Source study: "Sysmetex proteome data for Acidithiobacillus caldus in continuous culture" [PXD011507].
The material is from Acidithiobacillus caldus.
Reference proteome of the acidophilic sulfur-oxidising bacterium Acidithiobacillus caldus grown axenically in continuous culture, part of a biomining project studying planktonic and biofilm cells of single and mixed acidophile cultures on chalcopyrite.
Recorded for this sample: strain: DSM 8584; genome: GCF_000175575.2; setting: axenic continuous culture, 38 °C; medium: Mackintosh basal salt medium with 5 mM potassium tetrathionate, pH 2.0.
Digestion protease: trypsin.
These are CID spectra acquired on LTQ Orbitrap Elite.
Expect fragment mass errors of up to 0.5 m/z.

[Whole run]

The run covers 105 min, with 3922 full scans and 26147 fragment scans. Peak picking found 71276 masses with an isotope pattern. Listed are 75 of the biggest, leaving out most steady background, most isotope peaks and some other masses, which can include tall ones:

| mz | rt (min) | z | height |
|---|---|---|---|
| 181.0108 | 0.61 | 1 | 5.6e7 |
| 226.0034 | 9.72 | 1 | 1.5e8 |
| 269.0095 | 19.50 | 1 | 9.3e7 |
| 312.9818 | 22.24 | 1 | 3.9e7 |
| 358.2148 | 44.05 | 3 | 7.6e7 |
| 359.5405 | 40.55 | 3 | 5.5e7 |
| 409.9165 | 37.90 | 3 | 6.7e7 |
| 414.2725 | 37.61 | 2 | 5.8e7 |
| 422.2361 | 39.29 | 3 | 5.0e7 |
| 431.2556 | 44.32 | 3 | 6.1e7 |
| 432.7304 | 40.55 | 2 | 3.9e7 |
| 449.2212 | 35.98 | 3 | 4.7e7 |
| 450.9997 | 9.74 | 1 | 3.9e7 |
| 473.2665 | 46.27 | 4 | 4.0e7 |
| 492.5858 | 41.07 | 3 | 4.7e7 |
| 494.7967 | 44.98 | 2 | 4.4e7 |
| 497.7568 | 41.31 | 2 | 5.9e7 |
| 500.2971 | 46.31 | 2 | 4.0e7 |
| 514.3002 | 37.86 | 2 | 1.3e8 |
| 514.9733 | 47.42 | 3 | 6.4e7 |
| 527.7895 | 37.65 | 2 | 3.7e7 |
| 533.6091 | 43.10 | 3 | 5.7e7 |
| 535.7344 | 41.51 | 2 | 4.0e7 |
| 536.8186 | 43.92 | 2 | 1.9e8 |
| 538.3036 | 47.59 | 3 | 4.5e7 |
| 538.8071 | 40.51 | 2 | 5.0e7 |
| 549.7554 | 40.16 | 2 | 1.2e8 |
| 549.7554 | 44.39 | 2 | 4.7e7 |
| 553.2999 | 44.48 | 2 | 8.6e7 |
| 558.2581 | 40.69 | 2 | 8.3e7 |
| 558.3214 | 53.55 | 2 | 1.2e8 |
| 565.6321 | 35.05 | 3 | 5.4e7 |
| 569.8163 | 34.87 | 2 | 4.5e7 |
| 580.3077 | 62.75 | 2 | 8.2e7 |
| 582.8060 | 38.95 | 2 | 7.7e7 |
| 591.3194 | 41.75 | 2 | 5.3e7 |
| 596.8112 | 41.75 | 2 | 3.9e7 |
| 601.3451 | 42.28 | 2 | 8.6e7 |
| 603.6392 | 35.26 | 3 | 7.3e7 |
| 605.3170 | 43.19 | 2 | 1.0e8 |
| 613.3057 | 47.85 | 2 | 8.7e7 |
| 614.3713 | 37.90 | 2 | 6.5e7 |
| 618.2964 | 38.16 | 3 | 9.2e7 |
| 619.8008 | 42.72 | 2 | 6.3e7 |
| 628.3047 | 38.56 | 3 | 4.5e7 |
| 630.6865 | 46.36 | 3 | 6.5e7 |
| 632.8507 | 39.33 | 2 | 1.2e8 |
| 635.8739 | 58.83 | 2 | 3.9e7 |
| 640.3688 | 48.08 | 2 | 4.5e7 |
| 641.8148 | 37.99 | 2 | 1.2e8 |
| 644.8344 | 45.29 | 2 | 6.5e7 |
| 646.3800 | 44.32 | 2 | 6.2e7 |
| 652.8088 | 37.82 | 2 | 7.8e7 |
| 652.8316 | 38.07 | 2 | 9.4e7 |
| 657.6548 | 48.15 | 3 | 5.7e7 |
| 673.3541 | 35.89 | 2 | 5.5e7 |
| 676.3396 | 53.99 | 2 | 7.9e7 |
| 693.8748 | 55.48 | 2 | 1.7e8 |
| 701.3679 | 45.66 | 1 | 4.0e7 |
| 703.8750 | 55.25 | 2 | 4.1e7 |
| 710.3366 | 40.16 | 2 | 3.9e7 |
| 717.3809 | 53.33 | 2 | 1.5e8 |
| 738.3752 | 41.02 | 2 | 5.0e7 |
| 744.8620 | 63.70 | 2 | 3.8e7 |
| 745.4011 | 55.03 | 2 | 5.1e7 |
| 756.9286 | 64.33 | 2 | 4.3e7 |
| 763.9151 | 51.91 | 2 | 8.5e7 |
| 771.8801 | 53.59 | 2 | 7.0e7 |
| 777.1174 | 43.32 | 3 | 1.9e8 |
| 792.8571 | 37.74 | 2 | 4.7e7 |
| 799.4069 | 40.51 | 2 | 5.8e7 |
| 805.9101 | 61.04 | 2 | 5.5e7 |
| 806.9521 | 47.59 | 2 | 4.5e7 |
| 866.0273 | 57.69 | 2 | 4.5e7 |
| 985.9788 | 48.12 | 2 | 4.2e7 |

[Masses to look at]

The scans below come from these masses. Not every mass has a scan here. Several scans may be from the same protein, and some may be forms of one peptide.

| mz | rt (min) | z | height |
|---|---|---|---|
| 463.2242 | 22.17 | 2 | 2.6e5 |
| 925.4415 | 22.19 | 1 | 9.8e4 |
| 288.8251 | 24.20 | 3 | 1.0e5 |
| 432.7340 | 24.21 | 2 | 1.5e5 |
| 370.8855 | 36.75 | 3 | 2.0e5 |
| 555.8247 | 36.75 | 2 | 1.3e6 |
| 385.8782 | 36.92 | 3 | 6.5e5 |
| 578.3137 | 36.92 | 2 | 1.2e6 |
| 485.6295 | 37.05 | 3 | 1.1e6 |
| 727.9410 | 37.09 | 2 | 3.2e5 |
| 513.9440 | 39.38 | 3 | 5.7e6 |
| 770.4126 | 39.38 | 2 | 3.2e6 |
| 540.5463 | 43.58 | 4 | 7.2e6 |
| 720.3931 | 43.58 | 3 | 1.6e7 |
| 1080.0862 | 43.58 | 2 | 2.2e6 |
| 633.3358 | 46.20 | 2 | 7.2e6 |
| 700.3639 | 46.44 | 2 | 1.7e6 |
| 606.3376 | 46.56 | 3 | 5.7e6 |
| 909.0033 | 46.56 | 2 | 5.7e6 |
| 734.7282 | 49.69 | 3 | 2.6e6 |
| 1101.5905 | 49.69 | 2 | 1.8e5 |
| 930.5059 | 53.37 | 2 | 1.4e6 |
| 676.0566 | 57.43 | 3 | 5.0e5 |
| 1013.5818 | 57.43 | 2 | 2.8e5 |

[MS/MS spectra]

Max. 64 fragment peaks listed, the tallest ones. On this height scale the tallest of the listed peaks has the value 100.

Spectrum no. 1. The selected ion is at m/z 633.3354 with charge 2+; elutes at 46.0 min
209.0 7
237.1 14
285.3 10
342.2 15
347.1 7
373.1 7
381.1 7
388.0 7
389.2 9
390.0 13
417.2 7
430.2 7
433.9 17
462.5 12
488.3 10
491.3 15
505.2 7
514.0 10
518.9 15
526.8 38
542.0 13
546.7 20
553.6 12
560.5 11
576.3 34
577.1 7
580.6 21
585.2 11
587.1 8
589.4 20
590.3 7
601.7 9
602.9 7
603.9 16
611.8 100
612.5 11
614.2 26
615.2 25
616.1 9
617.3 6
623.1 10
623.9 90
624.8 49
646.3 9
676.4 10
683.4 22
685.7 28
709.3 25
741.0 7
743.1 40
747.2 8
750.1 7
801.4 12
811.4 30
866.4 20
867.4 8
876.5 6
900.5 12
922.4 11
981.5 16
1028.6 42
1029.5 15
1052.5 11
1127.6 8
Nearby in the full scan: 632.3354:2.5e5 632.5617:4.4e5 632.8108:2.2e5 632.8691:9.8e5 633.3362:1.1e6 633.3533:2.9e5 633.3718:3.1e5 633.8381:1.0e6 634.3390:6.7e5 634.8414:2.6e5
Sequence: (carb)-AVAGIQHEIER [85%]
Protein: Uncharacterized protein (BAE27_10545, A0A1E7YSS3)
Ions assigned:
209.0 7 ?
237.1 14 ?
285.3 10 b3
342.2 15 b4
347.1 7 ?
373.1 7 ?
381.1 7 ?
388.0 7 ?
389.2 9 ?
390.0 13 ?
417.2 7 y3
430.2 7 ?
433.9 17 ?
462.5 12 ?
488.3 10 ?
491.3 15 y8^2
505.2 7 ?
514.0 10 ?
518.9 15 ?
526.8 38 y9^2
542.0 13 ?
546.7 20 ?
553.6 12 ?
560.5 11 ?
576.3 34 y10^2
577.1 7 ?
580.6 21 ?
585.2 11 ?
587.1 8 ?
589.4 20 ?
590.3 7 ?
601.7 9 ?
602.9 7 ?
603.9 16 ?
611.8 100 ?
612.5 11 ?
614.2 26 ?
615.2 25 ?
616.1 9 ?
617.3 6 ?
623.1 10 ?
623.9 90 prec-18^2
624.8 49 ?
646.3 9 ?
676.4 10 ?
683.4 22 y5
685.7 28 ?
709.3 25 ?
741.0 7 ?
743.1 40 ?
747.2 8 ?
750.1 7 ?
801.4 12 ?
811.4 30 y6
866.4 20 ?
867.4 8 ?
876.5 6 ?
900.5 12 ?
922.4 11 ?
981.5 16 y8
1028.6 42 ?
1029.5 15 ?
1052.5 11 y9
1127.6 8 ?

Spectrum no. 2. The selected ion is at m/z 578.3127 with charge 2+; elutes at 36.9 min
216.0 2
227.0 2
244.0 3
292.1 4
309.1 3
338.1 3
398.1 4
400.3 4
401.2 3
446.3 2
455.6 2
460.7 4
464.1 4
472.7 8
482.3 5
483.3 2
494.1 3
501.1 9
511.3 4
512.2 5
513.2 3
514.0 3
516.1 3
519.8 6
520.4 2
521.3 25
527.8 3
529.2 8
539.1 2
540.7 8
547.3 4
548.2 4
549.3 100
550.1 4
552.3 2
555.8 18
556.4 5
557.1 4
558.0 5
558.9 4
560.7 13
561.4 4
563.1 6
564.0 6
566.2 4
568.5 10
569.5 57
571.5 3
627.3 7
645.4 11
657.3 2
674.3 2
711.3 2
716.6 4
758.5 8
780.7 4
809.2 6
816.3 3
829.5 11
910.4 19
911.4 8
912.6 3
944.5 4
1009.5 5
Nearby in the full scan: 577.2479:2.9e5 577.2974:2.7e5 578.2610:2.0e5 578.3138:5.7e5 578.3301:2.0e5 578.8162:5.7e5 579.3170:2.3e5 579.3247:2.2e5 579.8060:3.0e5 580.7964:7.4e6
Sequence: NPDALYHVVK [99%]
Protein: Uncharacterized protein (BAE27_10545, A0A1E7YSS3)
Ions assigned:
216.0 2 ?
227.0 2 ?
244.0 3 ?
292.1 4 ?
309.1 3 b3-18
338.1 3 ?
398.1 4 b4
400.3 4 ?
401.2 3 ?
446.3 2 ?
455.6 2 ?
460.7 4 ?
464.1 4 ?
472.7 8 y8^2
482.3 5 y4
483.3 2 ?
494.1 3 b5-17
501.1 9 ?
511.3 4 b5
512.2 5 ?
513.2 3 ?
514.0 3 ?
516.1 3 ?
519.8 6 ?
520.4 2 ?
521.3 25 y9^2
527.8 3 ?
529.2 8 ?
539.1 2 ?
540.7 8 ?
547.3 4 ?
548.2 4 ?
549.3 100 ?
550.1 4 ?
552.3 2 ?
555.8 18 ?
556.4 5 ?
557.1 4 ?
558.0 5 ?
558.9 4 ?
560.7 13 ?
561.4 4 ?
563.1 6 ?
564.0 6 ?
566.2 4 ?
568.5 10 ?
569.5 57 prec-18^2
571.5 3 ?
627.3 7 y5-18
645.4 11 y5
657.3 2 b6-17
674.3 2 b6
711.3 2 ?
716.6 4 ?
758.5 8 y6
780.7 4 ?
809.2 6 ?
816.3 3 ?
829.5 11 y7
910.4 19 b8
911.4 8 b8 13C
912.6 3 ?
944.5 4 y8
1009.5 5 b9

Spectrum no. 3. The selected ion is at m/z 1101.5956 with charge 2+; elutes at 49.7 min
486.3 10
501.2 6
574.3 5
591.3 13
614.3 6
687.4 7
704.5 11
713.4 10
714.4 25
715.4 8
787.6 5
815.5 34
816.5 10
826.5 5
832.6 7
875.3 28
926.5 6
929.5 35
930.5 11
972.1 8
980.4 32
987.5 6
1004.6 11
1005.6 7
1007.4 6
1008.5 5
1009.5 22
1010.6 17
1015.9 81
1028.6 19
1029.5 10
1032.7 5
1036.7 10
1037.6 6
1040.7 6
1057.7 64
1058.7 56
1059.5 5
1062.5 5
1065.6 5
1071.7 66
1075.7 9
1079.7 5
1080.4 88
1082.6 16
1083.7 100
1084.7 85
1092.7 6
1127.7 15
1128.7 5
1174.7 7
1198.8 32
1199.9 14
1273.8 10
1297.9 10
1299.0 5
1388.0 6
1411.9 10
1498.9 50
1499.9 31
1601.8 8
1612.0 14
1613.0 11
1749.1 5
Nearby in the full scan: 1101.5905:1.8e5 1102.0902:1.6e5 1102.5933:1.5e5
Sequence: (carb)-EAPIHISNVAVVNPATGKADR [80%]
Protein: Large ribosomal subunit protein uL24 (rplX, A0A1E7YQM7), if the peptide is right
Ions assigned:
486.3 10 ?
501.2 6 ?
574.3 5 b5-17
591.3 13 b5
614.3 6 ?
687.4 7 b6-17
704.5 11 b6
713.4 10 ?
714.4 25 ?
715.4 8 ?
787.6 5 ?
815.5 34 y8
816.5 10 y8 13C
826.5 5 ?
832.6 7 ?
875.3 28 y17^2
926.5 6 ?
929.5 35 y9
930.5 11 y9 13C
972.1 8 ?
980.4 32 y19^2
987.5 6 b9-17
1004.6 11 b9
1005.6 7 b9 13C
1007.4 6 ?
1008.5 5 ?
1009.5 22 ?
1010.6 17 ?
1015.9 81 y20^2
1028.6 19 y10
1029.5 10 y10 13C
1032.7 5 ?
1036.7 10 ?
1037.6 6 ?
1040.7 6 ?
1057.7 64 b10-18
1058.7 56 ?
1059.5 5 ?
1062.5 5 ?
1065.6 5 ?
1071.7 66 ?
1075.7 9 b10
1079.7 5 ?
1080.4 88 ?
1082.6 16 ?
1083.7 100 ?
1084.7 85 ?
1092.7 6 prec-18^2
1127.7 15 y11
1128.7 5 y11 13C
1174.7 7 b11
1198.8 32 y12
1199.9 14 y12 13C
1273.8 10 b12
1297.9 10 y13
1299.0 5 y13 13C
1388.0 6 ?
1411.9 10 y14
1498.9 50 y15
1499.9 31 y15 13C
1601.8 8 ?
1612.0 14 y16
1613.0 11 y16 13C
1749.1 5 y17

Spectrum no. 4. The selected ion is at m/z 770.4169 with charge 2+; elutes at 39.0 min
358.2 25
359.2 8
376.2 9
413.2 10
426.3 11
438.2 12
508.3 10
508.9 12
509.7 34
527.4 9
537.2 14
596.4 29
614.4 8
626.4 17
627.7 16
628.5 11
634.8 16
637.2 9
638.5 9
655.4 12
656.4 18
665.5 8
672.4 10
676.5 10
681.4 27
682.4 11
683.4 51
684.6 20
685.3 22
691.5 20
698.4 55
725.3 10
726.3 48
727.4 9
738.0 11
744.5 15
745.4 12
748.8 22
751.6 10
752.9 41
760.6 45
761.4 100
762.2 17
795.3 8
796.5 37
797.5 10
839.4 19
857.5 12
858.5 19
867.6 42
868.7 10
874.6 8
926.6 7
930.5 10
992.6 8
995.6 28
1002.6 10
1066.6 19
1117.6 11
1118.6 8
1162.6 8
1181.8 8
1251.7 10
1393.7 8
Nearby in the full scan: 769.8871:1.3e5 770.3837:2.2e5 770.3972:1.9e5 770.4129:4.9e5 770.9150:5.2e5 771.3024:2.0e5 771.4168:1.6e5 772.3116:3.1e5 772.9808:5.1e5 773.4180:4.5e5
Sequence: GTLSDAQAISGLHAAK [99%]
Protein: Uncharacterized protein (BAE27_10545, A0A1E7YSS3)
Ions assigned:
358.2 25 ?
359.2 8 b4
376.2 9 ?
413.2 10 ?
426.3 11 y4
438.2 12 ?
508.3 10 ?
508.9 12 ?
509.7 34 ?
527.4 9 ?
537.2 14 ?
596.4 29 y6
614.4 8 ?
626.4 17 ?
627.7 16 ?
628.5 11 ?
634.8 16 y13^2
637.2 9 ?
638.5 9 ?
655.4 12 b7-18
656.4 18 ?
665.5 8 y7-18
672.4 10 ?
676.5 10 ?
681.4 27 ?
682.4 11 ?
683.4 51 y7
684.6 20 y7 13C
685.3 22 ?
691.5 20 y14^2
698.4 55 ?
725.3 10 ?
726.3 48 b8-18
727.4 9 ?
738.0 11 ?
744.5 15 b8
745.4 12 ?
748.8 22 ?
751.6 10 ?
752.9 41 ?
760.6 45 ?
761.4 100 prec-18^2
762.2 17 ?
795.3 8 ?
796.5 37 y8
797.5 10 y8 13C
839.4 19 b9-18
857.5 12 b9
858.5 19 ?
867.6 42 y9
868.7 10 y9 13C
874.6 8 ?
926.6 7 b10-18
930.5 10 ?
992.6 8 ?
995.6 28 y10
1002.6 10 ?
1066.6 19 y11
1117.6 11 ?
1118.6 8 ?
1162.6 8 ?
1181.8 8 y12
1251.7 10 b13
1393.7 8 b15

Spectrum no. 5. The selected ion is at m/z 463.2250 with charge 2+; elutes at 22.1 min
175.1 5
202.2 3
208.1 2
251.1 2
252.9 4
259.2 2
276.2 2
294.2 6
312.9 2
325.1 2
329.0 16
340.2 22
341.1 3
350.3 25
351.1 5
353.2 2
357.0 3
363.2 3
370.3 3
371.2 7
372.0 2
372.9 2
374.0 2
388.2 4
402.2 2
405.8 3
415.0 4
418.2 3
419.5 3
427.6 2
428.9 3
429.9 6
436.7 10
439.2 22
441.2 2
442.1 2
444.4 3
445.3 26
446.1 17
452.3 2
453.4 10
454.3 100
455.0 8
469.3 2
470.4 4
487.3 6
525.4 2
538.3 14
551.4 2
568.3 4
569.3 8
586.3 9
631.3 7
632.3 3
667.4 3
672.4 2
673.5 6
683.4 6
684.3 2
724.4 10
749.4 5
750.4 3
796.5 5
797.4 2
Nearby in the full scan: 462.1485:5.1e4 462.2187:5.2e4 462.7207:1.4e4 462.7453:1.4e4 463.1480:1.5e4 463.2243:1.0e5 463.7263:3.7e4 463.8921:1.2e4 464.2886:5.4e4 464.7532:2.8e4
Sequence: SNGEVVPSH [99%]
Protein: Large ribosomal subunit protein uL24 (rplX, A0A1E7YQM7)
Ions assigned:
175.1 5 ?
202.2 3 b2
208.1 2 ?
251.1 2 ?
252.9 4 ?
259.2 2 b3
276.2 2 ?
294.2 6 ?
312.9 2 ?
325.1 2 ?
329.0 16 ?
340.2 22 y3
341.1 3 ?
350.3 25 ?
351.1 5 ?
353.2 2 ?
357.0 3 ?
363.2 3 ?
370.3 3 b4-18
371.2 7 b4-17
372.0 2 b4-17 13C
372.9 2 ?
374.0 2 ?
388.2 4 b4
402.2 2 ?
405.8 3 ?
415.0 4 ?
418.2 3 ?
419.5 3 ?
427.6 2 ?
428.9 3 ?
429.9 6 ?
436.7 10 ?
439.2 22 y4
441.2 2 ?
442.1 2 ?
444.4 3 ?
445.3 26 ?
446.1 17 ?
452.3 2 ?
453.4 10 ?
454.3 100 prec-18^2
455.0 8 ?
469.3 2 b5-18
470.4 4 ?
487.3 6 b5
525.4 2 ?
538.3 14 y5
551.4 2 ?
568.3 4 b6-18
569.3 8 b6-17
586.3 9 b6
631.3 7 ?
632.3 3 ?
667.4 3 y6
672.4 2 ?
673.5 6 ?
683.4 6 b7
684.3 2 b7 13C
724.4 10 y7
749.4 5 ?
750.4 3 ?
796.5 5 ?
797.4 2 ?

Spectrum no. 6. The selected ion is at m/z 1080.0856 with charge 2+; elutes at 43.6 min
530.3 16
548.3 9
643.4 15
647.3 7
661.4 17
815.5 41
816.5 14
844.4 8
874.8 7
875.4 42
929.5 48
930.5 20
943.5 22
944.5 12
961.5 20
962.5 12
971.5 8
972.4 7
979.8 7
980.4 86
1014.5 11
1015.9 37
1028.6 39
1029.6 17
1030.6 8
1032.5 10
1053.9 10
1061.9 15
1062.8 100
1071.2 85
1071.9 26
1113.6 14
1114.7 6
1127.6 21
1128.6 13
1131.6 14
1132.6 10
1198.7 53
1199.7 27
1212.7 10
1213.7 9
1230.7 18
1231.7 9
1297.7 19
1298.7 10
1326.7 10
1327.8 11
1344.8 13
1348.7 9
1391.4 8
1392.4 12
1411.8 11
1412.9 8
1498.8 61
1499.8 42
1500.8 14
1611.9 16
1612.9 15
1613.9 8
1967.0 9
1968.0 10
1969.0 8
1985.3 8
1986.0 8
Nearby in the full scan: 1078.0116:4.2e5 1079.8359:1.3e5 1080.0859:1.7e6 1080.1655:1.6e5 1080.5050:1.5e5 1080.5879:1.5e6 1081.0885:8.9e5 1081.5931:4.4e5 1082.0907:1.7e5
Sequence: EAPIHISNVAVVNPATGKADR [99%]
Protein: Large ribosomal subunit protein uL24 (rplX, A0A1E7YQM7)
Ions assigned:
530.3 16 b5-18
548.3 9 b5
643.4 15 b6-18
647.3 7 y6
661.4 17 b6
815.5 41 y8
816.5 14 y8 13C
844.4 8 b8-18
874.8 7 ?
875.4 42 y17^2
929.5 48 y9
930.5 20 y9 13C
943.5 22 b9-18
944.5 12 ?
961.5 20 b9
962.5 12 b9 13C
971.5 8 ?
972.4 7 ?
979.8 7 ?
980.4 86 y19^2
1014.5 11 b10-18
1015.9 37 y20^2
1028.6 39 y10
1029.6 17 y10 13C
1030.6 8 ?
1032.5 10 b10
1053.9 10 ?
1061.9 15 ?
1062.8 100 ?
1071.2 85 prec-18^2
1071.9 26 ?
1113.6 14 b11-18
1114.7 6 ?
1127.6 21 y11
1128.6 13 y11 13C
1131.6 14 b11
1132.6 10 b11 13C
1198.7 53 y12
1199.7 27 y12 13C
1212.7 10 b12-18
1213.7 9 b12-18 13C
1230.7 18 b12
1231.7 9 b12 13C
1297.7 19 y13
1298.7 10 y13 13C
1326.7 10 b13-18
1327.8 11 b13-17
1344.8 13 b13
1348.7 9 ?
1391.4 8 ?
1392.4 12 ?
1411.8 11 y14
1412.9 8 y14 13C
1498.8 61 y15
1499.8 42 y15 13C
1500.8 14 ?
1611.9 16 y16
1612.9 15 y16 13C
1613.9 8 b16
1967.0 9 b20-18
1968.0 10 ?
1969.0 8 ?
1985.3 8 ?
1986.0 8 ?

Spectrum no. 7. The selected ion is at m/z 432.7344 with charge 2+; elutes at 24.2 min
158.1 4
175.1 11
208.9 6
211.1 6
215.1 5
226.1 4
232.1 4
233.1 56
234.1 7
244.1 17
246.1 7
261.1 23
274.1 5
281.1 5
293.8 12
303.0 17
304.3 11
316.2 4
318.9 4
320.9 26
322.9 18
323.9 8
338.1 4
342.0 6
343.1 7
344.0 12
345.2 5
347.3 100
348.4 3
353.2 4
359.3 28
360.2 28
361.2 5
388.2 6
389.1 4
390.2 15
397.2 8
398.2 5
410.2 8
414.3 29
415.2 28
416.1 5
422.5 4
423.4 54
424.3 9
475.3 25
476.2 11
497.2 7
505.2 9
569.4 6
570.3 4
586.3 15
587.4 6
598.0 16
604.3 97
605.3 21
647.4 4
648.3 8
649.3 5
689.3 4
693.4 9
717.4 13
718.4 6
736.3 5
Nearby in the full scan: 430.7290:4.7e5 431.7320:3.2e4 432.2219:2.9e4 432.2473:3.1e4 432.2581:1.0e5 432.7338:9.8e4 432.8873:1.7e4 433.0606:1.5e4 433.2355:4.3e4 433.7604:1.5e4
Sequence: FLEDGRK [99%]
Protein: Large ribosomal subunit protein uL24 (rplX, A0A1E7YQM7)
Ions assigned:
158.1 4 ?
175.1 11 ?
208.9 6 ?
211.1 6 ?
215.1 5 ?
226.1 4 ?
232.1 4 ?
233.1 56 a2
234.1 7 ?
244.1 17 ?
246.1 7 ?
261.1 23 b2
274.1 5 ?
281.1 5 ?
293.8 12 ?
303.0 17 ?
304.3 11 ?
316.2 4 ?
318.9 4 ?
320.9 26 ?
322.9 18 ?
323.9 8 ?
338.1 4 ?
342.0 6 ?
343.1 7 ?
344.0 12 ?
345.2 5 ?
347.3 100 ?
348.4 3 ?
353.2 4 ?
359.3 28 y6^2
360.2 28 y3
361.2 5 y3 13C
388.2 6 ?
389.1 4 ?
390.2 15 b3
397.2 8 ?
398.2 5 ?
410.2 8 ?
414.3 29 ?
415.2 28 ?
416.1 5 ?
422.5 4 ?
423.4 54 prec-18^2
424.3 9 ?
475.3 25 y4
476.2 11 y4 13C
497.2 7 ?
505.2 9 b4
569.4 6 ?
570.3 4 ?
586.3 15 y5-18
587.4 6 y5-18 13C
598.0 16 ?
604.3 97 y5
605.3 21 y5 13C
647.4 4 ?
648.3 8 ?
649.3 5 ?
689.3 4 ?
693.4 9 ?
717.4 13 y6
718.4 6 b6
736.3 5 ?

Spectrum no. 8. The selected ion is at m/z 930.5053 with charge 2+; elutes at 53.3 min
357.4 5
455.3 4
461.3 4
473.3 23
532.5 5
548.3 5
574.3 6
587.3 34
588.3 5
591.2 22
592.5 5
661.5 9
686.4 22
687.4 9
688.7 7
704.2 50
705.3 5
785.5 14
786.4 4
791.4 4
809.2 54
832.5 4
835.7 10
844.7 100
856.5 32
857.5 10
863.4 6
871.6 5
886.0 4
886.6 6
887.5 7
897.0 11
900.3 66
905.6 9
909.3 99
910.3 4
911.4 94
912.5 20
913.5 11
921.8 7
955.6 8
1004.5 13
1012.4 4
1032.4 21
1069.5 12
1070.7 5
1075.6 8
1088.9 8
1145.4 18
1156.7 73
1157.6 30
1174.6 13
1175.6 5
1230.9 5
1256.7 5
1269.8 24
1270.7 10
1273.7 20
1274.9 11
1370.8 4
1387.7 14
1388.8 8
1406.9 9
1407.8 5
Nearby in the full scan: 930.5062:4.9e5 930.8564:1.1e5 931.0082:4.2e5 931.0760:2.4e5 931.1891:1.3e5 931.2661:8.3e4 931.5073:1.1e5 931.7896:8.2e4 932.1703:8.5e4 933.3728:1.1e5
Sequence: (carb)-EAPIHISNVAVVNPATGK [85%]
Protein: Large ribosomal subunit protein uL24 (rplX, A0A1E7YQM7)
Ions assigned:
357.4 5 ?
455.3 4 y5-18
461.3 4 ?
473.3 23 y5
532.5 5 ?
548.3 5 ?
574.3 6 ?
587.3 34 y6
588.3 5 y6 13C
591.2 22 b5
592.5 5 ?
661.5 9 ?
686.4 22 y7 or b6-18
687.4 9 ?
688.7 7 ?
704.2 50 y14^2 or b6
705.3 5 ?
785.5 14 y8
786.4 4 y8 13C
791.4 4 b7
809.2 54 y16^2
832.5 4 ?
835.7 10 ?
844.7 100 y17^2
856.5 32 y9
857.5 10 y9 13C
863.4 6 ?
871.6 5 ?
886.0 4 ?
886.6 6 ?
887.5 7 b8-18
897.0 11 ?
900.3 66 ?
905.6 9 b8
909.3 99 ?
910.3 4 ?
911.4 94 ?
912.5 20 ?
913.5 11 ?
921.8 7 ?
955.6 8 y10
1004.5 13 b9
1012.4 4 ?
1032.4 21 ?
1069.5 12 y11
1070.7 5 y11 13C
1075.6 8 b10
1088.9 8 ?
1145.4 18 ?
1156.7 73 y12
1157.6 30 ?
1174.6 13 b11
1175.6 5 b11 13C
1230.9 5 ?
1256.7 5 b12-17
1269.8 24 y13
1270.7 10 y13 13C
1273.7 20 b12
1274.9 11 b12 13C
1370.8 4 b13-17
1387.7 14 b13
1388.8 8 ?
1406.9 9 y14
1407.8 5 y14 13C

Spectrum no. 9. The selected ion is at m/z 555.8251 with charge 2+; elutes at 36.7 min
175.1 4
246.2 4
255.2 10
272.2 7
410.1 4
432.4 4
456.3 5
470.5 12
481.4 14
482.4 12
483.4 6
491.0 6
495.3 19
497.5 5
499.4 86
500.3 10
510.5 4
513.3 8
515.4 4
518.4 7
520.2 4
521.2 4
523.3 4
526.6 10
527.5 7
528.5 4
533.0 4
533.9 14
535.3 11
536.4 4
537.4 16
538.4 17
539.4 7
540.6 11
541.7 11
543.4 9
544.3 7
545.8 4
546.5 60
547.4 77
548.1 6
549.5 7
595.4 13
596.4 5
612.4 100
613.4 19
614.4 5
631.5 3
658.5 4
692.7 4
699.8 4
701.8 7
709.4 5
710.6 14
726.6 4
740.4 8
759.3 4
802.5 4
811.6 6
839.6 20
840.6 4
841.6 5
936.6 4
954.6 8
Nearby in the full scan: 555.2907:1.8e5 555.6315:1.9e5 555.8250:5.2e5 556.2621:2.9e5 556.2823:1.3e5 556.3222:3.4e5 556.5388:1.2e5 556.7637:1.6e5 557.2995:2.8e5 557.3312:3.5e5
Sequence: RLNLDQVPR [99%]
Protein: Mercuric reductase (merA, A0A1E7YJA0)
Ions assigned:
175.1 4 y1
246.2 4 ?
255.2 10 y2-17
272.2 7 y2
410.1 4 ?
432.4 4 ?
456.3 5 ?
470.5 12 ?
481.4 14 y4-18
482.4 12 ?
483.4 6 ?
491.0 6 ?
495.3 19 ?
497.5 5 b4
499.4 86 y4
500.3 10 y4 13C
510.5 4 ?
513.3 8 ?
515.4 4 ?
518.4 7 ?
520.2 4 ?
521.2 4 ?
523.3 4 ?
526.6 10 ?
527.5 7 ?
528.5 4 ?
533.0 4 ?
533.9 14 ?
535.3 11 ?
536.4 4 ?
537.4 16 ?
538.4 17 ?
539.4 7 ?
540.6 11 ?
541.7 11 ?
543.4 9 ?
544.3 7 ?
545.8 4 ?
546.5 60 prec-18^2
547.4 77 ?
548.1 6 ?
549.5 7 ?
595.4 13 b5-17
596.4 5 ?
612.4 100 b5
613.4 19 b5 13C
614.4 5 ?
631.5 3 ?
658.5 4 ?
692.7 4 ?
699.8 4 ?
701.8 7 ?
709.4 5 ?
710.6 14 ?
726.6 4 ?
740.4 8 b6
759.3 4 ?
802.5 4 ?
811.6 6 a7
839.6 20 b7
840.6 4 b7 13C
841.6 5 y7
936.6 4 ?
954.6 8 y8

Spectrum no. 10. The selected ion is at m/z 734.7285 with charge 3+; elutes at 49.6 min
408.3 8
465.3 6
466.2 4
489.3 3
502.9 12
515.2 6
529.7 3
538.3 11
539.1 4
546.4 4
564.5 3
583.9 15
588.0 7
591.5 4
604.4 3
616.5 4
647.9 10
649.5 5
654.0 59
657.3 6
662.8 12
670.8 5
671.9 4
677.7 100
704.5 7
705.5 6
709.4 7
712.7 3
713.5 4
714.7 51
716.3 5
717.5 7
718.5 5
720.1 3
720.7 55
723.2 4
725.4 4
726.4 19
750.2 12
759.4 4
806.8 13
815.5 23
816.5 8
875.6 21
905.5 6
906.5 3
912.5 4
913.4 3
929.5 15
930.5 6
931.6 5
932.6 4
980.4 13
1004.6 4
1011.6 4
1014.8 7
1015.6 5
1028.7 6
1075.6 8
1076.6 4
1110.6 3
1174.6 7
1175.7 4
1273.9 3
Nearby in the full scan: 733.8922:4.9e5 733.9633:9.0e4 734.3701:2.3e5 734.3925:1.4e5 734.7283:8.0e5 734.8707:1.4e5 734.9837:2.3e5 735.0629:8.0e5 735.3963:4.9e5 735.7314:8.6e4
Compared with scan 6, this peptide measures about 43.01 Da heavier. The peaks in common include scan 6's y8, y9, y10 and y19^2. Shifted by that mass: that scan's b6 to 704.5, b9 to 1004.6, b10 to 1075.6, b11 to 1174.6, b12 to 1273.9.
Sequence: (carb)-EAPIHISNVAVVNPATGKADR [85%]
Protein: Large ribosomal subunit protein uL24 (rplX, A0A1E7YQM7)
Ions assigned:
408.3 8 y8^2
465.3 6 ?
466.2 4 ?
489.3 3 y4
502.9 12 b9^2
515.2 6 ?
529.7 3 ?
538.3 11 b10^2 or y16^3
539.1 4 ?
546.4 4 y5
564.5 3 y11^2
583.9 15 y17^3
588.0 7 b11^2
591.5 4 ?
604.4 3 ?
616.5 4 ?
647.9 10 ?
649.5 5 y13^2
654.0 59 y19^3
657.3 6 ?
662.8 12 ?
670.8 5 ?
671.9 4 ?
677.7 100 y20^3
704.5 7 b6
705.5 6 ?
709.4 7 ?
712.7 3 ?
713.5 4 ?
714.7 51 ?
716.3 5 ?
717.5 7 ?
718.5 5 ?
720.1 3 ?
720.7 55 ?
723.2 4 ?
725.4 4 ?
726.4 19 ?
750.2 12 y15^2
759.4 4 ?
806.8 13 y16^2
815.5 23 y8
816.5 8 y8 13C
875.6 21 ?
905.5 6 b8
906.5 3 b8 13C
912.5 4 ?
913.4 3 ?
929.5 15 y9
930.5 6 y9 13C
931.6 5 ?
932.6 4 ?
980.4 13 y19^2
1004.6 4 b9
1011.6 4 ?
1014.8 7 b20^2
1015.6 5 ?
1028.7 6 y10
1075.6 8 b10
1076.6 4 b10 13C
1110.6 3 ?
1174.6 7 b11
1175.7 4 b11 13C
1273.9 3 b12

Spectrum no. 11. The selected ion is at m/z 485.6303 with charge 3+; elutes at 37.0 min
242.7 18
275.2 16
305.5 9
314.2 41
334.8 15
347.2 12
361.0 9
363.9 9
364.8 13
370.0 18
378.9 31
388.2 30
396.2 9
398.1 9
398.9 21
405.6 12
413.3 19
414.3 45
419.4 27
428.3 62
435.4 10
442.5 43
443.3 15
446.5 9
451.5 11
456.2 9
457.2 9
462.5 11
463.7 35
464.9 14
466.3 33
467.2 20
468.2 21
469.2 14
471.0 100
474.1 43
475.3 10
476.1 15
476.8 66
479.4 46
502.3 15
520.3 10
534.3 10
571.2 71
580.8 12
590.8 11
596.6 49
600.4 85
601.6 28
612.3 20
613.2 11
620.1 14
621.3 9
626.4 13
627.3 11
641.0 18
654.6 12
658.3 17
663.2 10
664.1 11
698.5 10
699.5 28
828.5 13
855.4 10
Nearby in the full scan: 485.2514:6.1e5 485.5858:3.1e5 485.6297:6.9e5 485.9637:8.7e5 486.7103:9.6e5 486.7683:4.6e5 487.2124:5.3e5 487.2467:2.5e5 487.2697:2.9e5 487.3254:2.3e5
Sequence: LRKNDEVIVLAGK [99%]
Protein: Large ribosomal subunit protein uL24 (rplX, A0A1E7YQM7)
Ions assigned:
242.7 18 ?
275.2 16 y3
305.5 9 ?
314.2 41 b5^2
334.8 15 ?
347.2 12 ?
361.0 9 ?
363.9 9 ?
364.8 13 ?
370.0 18 ?
378.9 31 b6^2
388.2 30 y4
396.2 9 ?
398.1 9 ?
398.9 21 ?
405.6 12 ?
413.3 19 ?
414.3 45 ?
419.4 27 ?
428.3 62 b7^2
435.4 10 ?
442.5 43 ?
443.3 15 ?
446.5 9 ?
451.5 11 ?
456.2 9 ?
457.2 9 ?
462.5 11 ?
463.7 35 ?
464.9 14 ?
466.3 33 ?
467.2 20 ?
468.2 21 ?
469.2 14 ?
471.0 100 ?
474.1 43 ?
475.3 10 ?
476.1 15 ?
476.8 66 ?
479.4 46 ?
502.3 15 ?
520.3 10 ?
534.3 10 b9^2
571.2 71 ?
580.8 12 ?
590.8 11 b10^2
596.6 49 ?
600.4 85 y6
601.6 28 y6 13C
612.3 20 ?
613.2 11 ?
620.1 14 ?
621.3 9 ?
626.4 13 b11^2
627.3 11 ?
641.0 18 ?
654.6 12 ?
658.3 17 ?
663.2 10 ?
664.1 11 ?
698.5 10 ?
699.5 28 y7
828.5 13 y8
855.4 10 b7

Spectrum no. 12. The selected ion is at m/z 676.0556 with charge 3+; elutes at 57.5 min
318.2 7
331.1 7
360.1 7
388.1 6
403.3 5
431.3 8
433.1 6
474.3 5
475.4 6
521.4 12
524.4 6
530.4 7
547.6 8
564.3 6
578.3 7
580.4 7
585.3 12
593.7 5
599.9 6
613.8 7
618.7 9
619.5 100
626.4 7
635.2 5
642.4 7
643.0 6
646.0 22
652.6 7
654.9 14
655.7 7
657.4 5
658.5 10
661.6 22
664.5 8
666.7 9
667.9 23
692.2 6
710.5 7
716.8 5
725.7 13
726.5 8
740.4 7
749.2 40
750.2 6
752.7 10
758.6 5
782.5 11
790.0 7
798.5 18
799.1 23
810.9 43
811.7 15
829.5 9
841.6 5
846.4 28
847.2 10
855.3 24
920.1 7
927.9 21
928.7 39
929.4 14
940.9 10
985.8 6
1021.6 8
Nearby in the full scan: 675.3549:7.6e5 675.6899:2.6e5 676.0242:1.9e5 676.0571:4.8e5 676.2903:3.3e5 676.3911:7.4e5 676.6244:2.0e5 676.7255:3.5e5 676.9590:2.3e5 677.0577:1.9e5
Against scan 2, the neutral mass is about 870.53 Da heavier. Recurring here: scan 2's y6, y7 and y9^2.
Sequence: AVFLVNVKNPDALYHVVK [99%]
Protein: Uncharacterized protein (BAE27_10545, A0A1E7YSS3)
Ions assigned:
318.2 7 b3
331.1 7 ?
360.1 7 ?
388.1 6 ?
403.3 5 ?
431.3 8 b4
433.1 6 ?
474.3 5 ?
475.4 6 ?
521.4 12 y9^2
524.4 6 ?
530.4 7 b5
547.6 8 ?
564.3 6 ?
578.3 7 y10^2
580.4 7 ?
585.3 12 ?
593.7 5 ?
599.9 6 ?
613.8 7 ?
618.7 9 ?
619.5 100 y16^3
626.4 7 ?
635.2 5 ?
642.4 7 y11^2
643.0 6 ?
646.0 22 ?
652.6 7 ?
654.9 14 ?
655.7 7 ?
657.4 5 ?
658.5 10 ?
661.6 22 ?
664.5 8 ?
666.7 9 ?
667.9 23 ?
692.2 6 ?
710.5 7 ?
716.8 5 ?
725.7 13 ?
726.5 8 ?
740.4 7 ?
749.2 40 y13^2
750.2 6 ?
752.7 10 ?
758.6 5 y6
782.5 11 ?
790.0 7 ?
798.5 18 y14^2
799.1 23 ?
810.9 43 ?
811.7 15 ?
829.5 9 y7
841.6 5 b15^2
846.4 28 ?
847.2 10 ?
855.3 24 y15^2
920.1 7 ?
927.9 21 ?
928.7 39 y16^2
929.4 14 ?
940.9 10 b17^2
985.8 6 b9
1021.6 8 ?

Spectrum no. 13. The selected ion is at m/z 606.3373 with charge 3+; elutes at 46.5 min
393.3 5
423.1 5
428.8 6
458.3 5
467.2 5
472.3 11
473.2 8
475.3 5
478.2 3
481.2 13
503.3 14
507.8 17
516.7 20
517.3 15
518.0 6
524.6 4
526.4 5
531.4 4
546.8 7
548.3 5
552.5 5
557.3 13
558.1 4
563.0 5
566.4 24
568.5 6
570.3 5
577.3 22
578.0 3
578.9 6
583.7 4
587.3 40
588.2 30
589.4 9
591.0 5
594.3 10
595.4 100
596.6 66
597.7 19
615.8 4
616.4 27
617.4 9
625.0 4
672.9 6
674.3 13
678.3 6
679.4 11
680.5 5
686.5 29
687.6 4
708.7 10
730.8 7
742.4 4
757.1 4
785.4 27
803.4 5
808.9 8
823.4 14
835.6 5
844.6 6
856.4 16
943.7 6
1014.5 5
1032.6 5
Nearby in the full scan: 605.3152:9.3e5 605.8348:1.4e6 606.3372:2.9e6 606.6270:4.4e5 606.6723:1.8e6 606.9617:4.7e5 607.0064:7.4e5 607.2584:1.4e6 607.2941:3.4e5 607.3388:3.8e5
Relative to scan 8, the neutral mass is about 43.01 Da lighter. The peaks in common include scan 8's y6, y8, y9 and y16^2. Shifted by that mass: that scan's b5 to 548.3, b10 to 1032.6.
Sequence: EAPIHISNVAVVNPATGK [99%]
Protein: Large ribosomal subunit protein uL24 (rplX, A0A1E7YQM7)
Ions assigned:
393.3 5 ?
423.1 5 ?
428.8 6 y9^2
458.3 5 ?
467.2 5 ?
472.3 11 b9-18^2
473.2 8 ?
475.3 5 ?
478.2 3 ?
481.2 13 b9^2
503.3 14 ?
507.8 17 ?
516.7 20 b10^2
517.3 15 ?
518.0 6 ?
524.6 4 ?
526.4 5 ?
531.4 4 ?
546.8 7 ?
548.3 5 b5
552.5 5 ?
557.3 13 b11-18^2 or y17-18^3
558.1 4 ?
563.0 5 ?
566.4 24 b11^2
568.5 6 ?
570.3 5 ?
577.3 22 ?
578.0 3 ?
578.9 6 y12^2
583.7 4 ?
587.3 40 y6
588.2 30 ?
589.4 9 ?
591.0 5 ?
594.3 10 ?
595.4 100 ?
596.6 66 ?
597.7 19 ?
615.8 4 b12^2
616.4 27 ?
617.4 9 ?
625.0 4 ?
672.9 6 b13^2
674.3 13 ?
678.3 6 ?
679.4 11 ?
680.5 5 ?
686.5 29 y7
687.6 4 y7 13C
708.7 10 ?
730.8 7 ?
742.4 4 ?
757.1 4 b15^2
785.4 27 y8
803.4 5 ?
808.9 8 y16^2
823.4 14 ?
835.6 5 ?
844.6 6 ?
856.4 16 y9
943.7 6 ?
1014.5 5 ?
1032.6 5 b10

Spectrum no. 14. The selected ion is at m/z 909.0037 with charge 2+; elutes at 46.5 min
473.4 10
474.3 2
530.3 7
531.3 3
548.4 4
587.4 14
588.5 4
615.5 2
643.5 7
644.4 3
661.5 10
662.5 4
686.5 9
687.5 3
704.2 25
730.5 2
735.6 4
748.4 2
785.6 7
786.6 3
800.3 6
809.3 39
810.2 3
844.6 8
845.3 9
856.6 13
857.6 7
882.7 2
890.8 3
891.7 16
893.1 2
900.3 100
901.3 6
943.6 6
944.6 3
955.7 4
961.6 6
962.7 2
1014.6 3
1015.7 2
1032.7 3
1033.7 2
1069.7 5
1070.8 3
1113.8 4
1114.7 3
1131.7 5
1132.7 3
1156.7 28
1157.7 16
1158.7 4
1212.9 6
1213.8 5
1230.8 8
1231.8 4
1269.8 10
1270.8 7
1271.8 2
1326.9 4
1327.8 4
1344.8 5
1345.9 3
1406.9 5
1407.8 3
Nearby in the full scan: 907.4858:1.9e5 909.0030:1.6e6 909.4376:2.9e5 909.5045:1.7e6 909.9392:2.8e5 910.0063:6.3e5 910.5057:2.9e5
Same neutral mass as scan 13, in a different charge state and at about the same time. The peaks in common include that scan's b5, b10, y6, y7, y8, y9 and y16^2.
Sequence: EAPIHISNVAVVNPATGK [99%]
Protein: Large ribosomal subunit protein uL24 (rplX, A0A1E7YQM7)
Ions assigned:
473.4 10 y5
474.3 2 y5 13C
530.3 7 b5-18
531.3 3 ?
548.4 4 b5
587.4 14 y6
588.5 4 y6 13C
615.5 2 ?
643.5 7 b6-18
644.4 3 ?
661.5 10 b6
662.5 4 b6 13C
686.5 9 y7
687.5 3 y7 13C
704.2 25 y14^2
730.5 2 b7-18
735.6 4 ?
748.4 2 b7
785.6 7 y8
786.6 3 y8 13C
800.3 6 ?
809.3 39 y16^2
810.2 3 ?
844.6 8 ?
845.3 9 ?
856.6 13 y9
857.6 7 y9 13C
882.7 2 ?
890.8 3 ?
891.7 16 ?
893.1 2 ?
900.3 100 prec-18^2
901.3 6 ?
943.6 6 b9-18
944.6 3 ?
955.7 4 y10
961.6 6 b9
962.7 2 b9 13C
1014.6 3 b10-18
1015.7 2 ?
1032.7 3 b10
1033.7 2 b10 13C
1069.7 5 y11
1070.8 3 y11 13C
1113.8 4 b11-18
1114.7 3 ?
1131.7 5 b11
1132.7 3 b11 13C
1156.7 28 y12
1157.7 16 y12 13C
1158.7 4 ?
1212.9 6 b12-18
1213.8 5 ?
1230.8 8 b12
1231.8 4 b12 13C
1269.8 10 y13
1270.8 7 y13 13C
1271.8 2 ?
1326.9 4 b13-18
1327.8 4 b13-17
1344.8 5 b13
1345.9 3 b13 13C
1406.9 5 y14
1407.8 3 y14 13C

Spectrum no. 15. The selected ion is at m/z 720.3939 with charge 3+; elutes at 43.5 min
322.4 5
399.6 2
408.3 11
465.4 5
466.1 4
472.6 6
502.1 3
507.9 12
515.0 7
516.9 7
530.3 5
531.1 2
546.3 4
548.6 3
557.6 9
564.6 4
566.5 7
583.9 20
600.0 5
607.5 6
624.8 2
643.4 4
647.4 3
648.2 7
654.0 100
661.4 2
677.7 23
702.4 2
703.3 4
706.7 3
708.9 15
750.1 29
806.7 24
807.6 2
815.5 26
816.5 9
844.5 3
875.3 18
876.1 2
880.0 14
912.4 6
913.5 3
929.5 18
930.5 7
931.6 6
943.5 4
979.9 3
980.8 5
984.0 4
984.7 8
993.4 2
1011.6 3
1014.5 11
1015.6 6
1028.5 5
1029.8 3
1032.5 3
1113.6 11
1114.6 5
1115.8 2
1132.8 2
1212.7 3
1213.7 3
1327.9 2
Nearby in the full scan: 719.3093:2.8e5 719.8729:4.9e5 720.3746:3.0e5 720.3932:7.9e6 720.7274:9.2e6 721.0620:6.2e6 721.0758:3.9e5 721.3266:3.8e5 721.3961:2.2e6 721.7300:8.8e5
Same neutral mass as scan 6, in a different charge state and at about the same time. Shared peaks include scan 6's b6, b10, y6, y8, y9, y10 and y17^2.
Sequence: EAPIHISNVAVVNPATGKADR [99%]
Protein: Large ribosomal subunit protein uL24 (rplX, A0A1E7YQM7)
Ions assigned:
322.4 5 ?
399.6 2 ?
408.3 11 y8^2
465.4 5 ?
466.1 4 ?
472.6 6 ?
502.1 3 ?
507.9 12 b10-18^2
515.0 7 y10^2
516.9 7 b10^2
530.3 5 b5-18
531.1 2 ?
546.3 4 y5
548.6 3 ?
557.6 9 b11-18^2
564.6 4 ?
566.5 7 b11^2
583.9 20 y17^3
600.0 5 y12^2
607.5 6 ?
624.8 2 ?
643.4 4 b6-18
647.4 3 y6
648.2 7 ?
654.0 100 y19^3
661.4 2 b6
677.7 23 y20^3
702.4 2 ?
703.3 4 ?
706.7 3 y14^2
708.9 15 ?
750.1 29 y15^2
806.7 24 y16^2
807.6 2 ?
815.5 26 y8
816.5 9 y8 13C
844.5 3 b8-18
875.3 18 y17^2
876.1 2 ?
880.0 14 ?
912.4 6 y9-17
913.5 3 y9-17 13C
929.5 18 y9
930.5 7 y9 13C
931.6 6 ?
943.5 4 b9-18
979.9 3 ?
980.8 5 ?
984.0 4 ?
984.7 8 ?
993.4 2 ?
1011.6 3 ?
1014.5 11 b10-18
1015.6 6 ?
1028.5 5 y10
1029.8 3 ?
1032.5 3 b10
1113.6 11 b11-18
1114.6 5 ?
1115.8 2 ?
1132.8 2 ?
1212.7 3 b12-18
1213.7 3 ?
1327.9 2 ?

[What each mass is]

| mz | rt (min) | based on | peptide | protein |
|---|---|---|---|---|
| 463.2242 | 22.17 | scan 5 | SNGEVVPSH | rplX |
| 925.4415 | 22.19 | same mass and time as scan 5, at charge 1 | SNGEVVPSH | rplX |
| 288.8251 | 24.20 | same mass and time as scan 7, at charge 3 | FLEDGRK | rplX |
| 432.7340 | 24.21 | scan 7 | FLEDGRK | rplX |
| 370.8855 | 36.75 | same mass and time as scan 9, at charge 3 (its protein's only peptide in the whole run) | RLNLDQVPR | merA (rests on one peptide) |
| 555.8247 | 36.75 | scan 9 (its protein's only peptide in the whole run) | RLNLDQVPR | merA (rests on one peptide) |
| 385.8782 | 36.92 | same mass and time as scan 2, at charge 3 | NPDALYHVVK | Uncharacterized protein (A0A1E7YSS3) |
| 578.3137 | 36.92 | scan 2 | NPDALYHVVK | Uncharacterized protein (A0A1E7YSS3) |
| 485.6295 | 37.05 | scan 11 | LRKNDEVIVLAGK | rplX |
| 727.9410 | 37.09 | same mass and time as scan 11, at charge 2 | LRKNDEVIVLAGK | rplX |
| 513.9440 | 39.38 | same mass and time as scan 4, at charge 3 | GTLSDAQAISGLHAAK | Uncharacterized protein (A0A1E7YSS3) |
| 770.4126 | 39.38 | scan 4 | GTLSDAQAISGLHAAK | Uncharacterized protein (A0A1E7YSS3) |
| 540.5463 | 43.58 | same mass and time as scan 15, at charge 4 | EAPIHISNVAVVNPATGKADR | rplX |
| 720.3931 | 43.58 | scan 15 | EAPIHISNVAVVNPATGKADR | rplX |
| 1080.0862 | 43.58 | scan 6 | EAPIHISNVAVVNPATGKADR | rplX |
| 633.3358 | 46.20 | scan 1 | (carb)-AVAGIQHEIER | Uncharacterized protein (A0A1E7YSS3) |
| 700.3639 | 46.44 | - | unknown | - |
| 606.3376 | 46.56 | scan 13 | EAPIHISNVAVVNPATGK | rplX |
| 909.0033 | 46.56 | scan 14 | EAPIHISNVAVVNPATGK | rplX |
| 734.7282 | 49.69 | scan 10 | (carb)-EAPIHISNVAVVNPATGKADR | rplX |
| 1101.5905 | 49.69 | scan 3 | (carb)-EAPIHISNVAVVNPATGKADR (uncertain) | rplX, if the peptide is right |
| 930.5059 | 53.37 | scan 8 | (carb)-EAPIHISNVAVVNPATGK | rplX |
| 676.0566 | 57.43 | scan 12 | AVFLVNVKNPDALYHVVK | Uncharacterized protein (A0A1E7YSS3) |
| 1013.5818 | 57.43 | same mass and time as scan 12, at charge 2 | AVFLVNVKNPDALYHVVK | Uncharacterized protein (A0A1E7YSS3) |

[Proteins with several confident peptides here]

- Scans 1, 2, 4 and 12: 4 peptides of Uncharacterized protein (BAE27_10545, A0A1E7YSS3). These scans cover residues 24-57 and 101-111 of its 164 residues.
- Scans 5, 6, 7, 8, 10, 11, 13, 14 and 15: 5 peptides of Large ribosomal subunit protein uL24 (rplX, A0A1E7YQM7). These scans cover residues 4-16, 61-81, 86-92 and 98-106 of its 106 residues. Scan 3 may belong here too.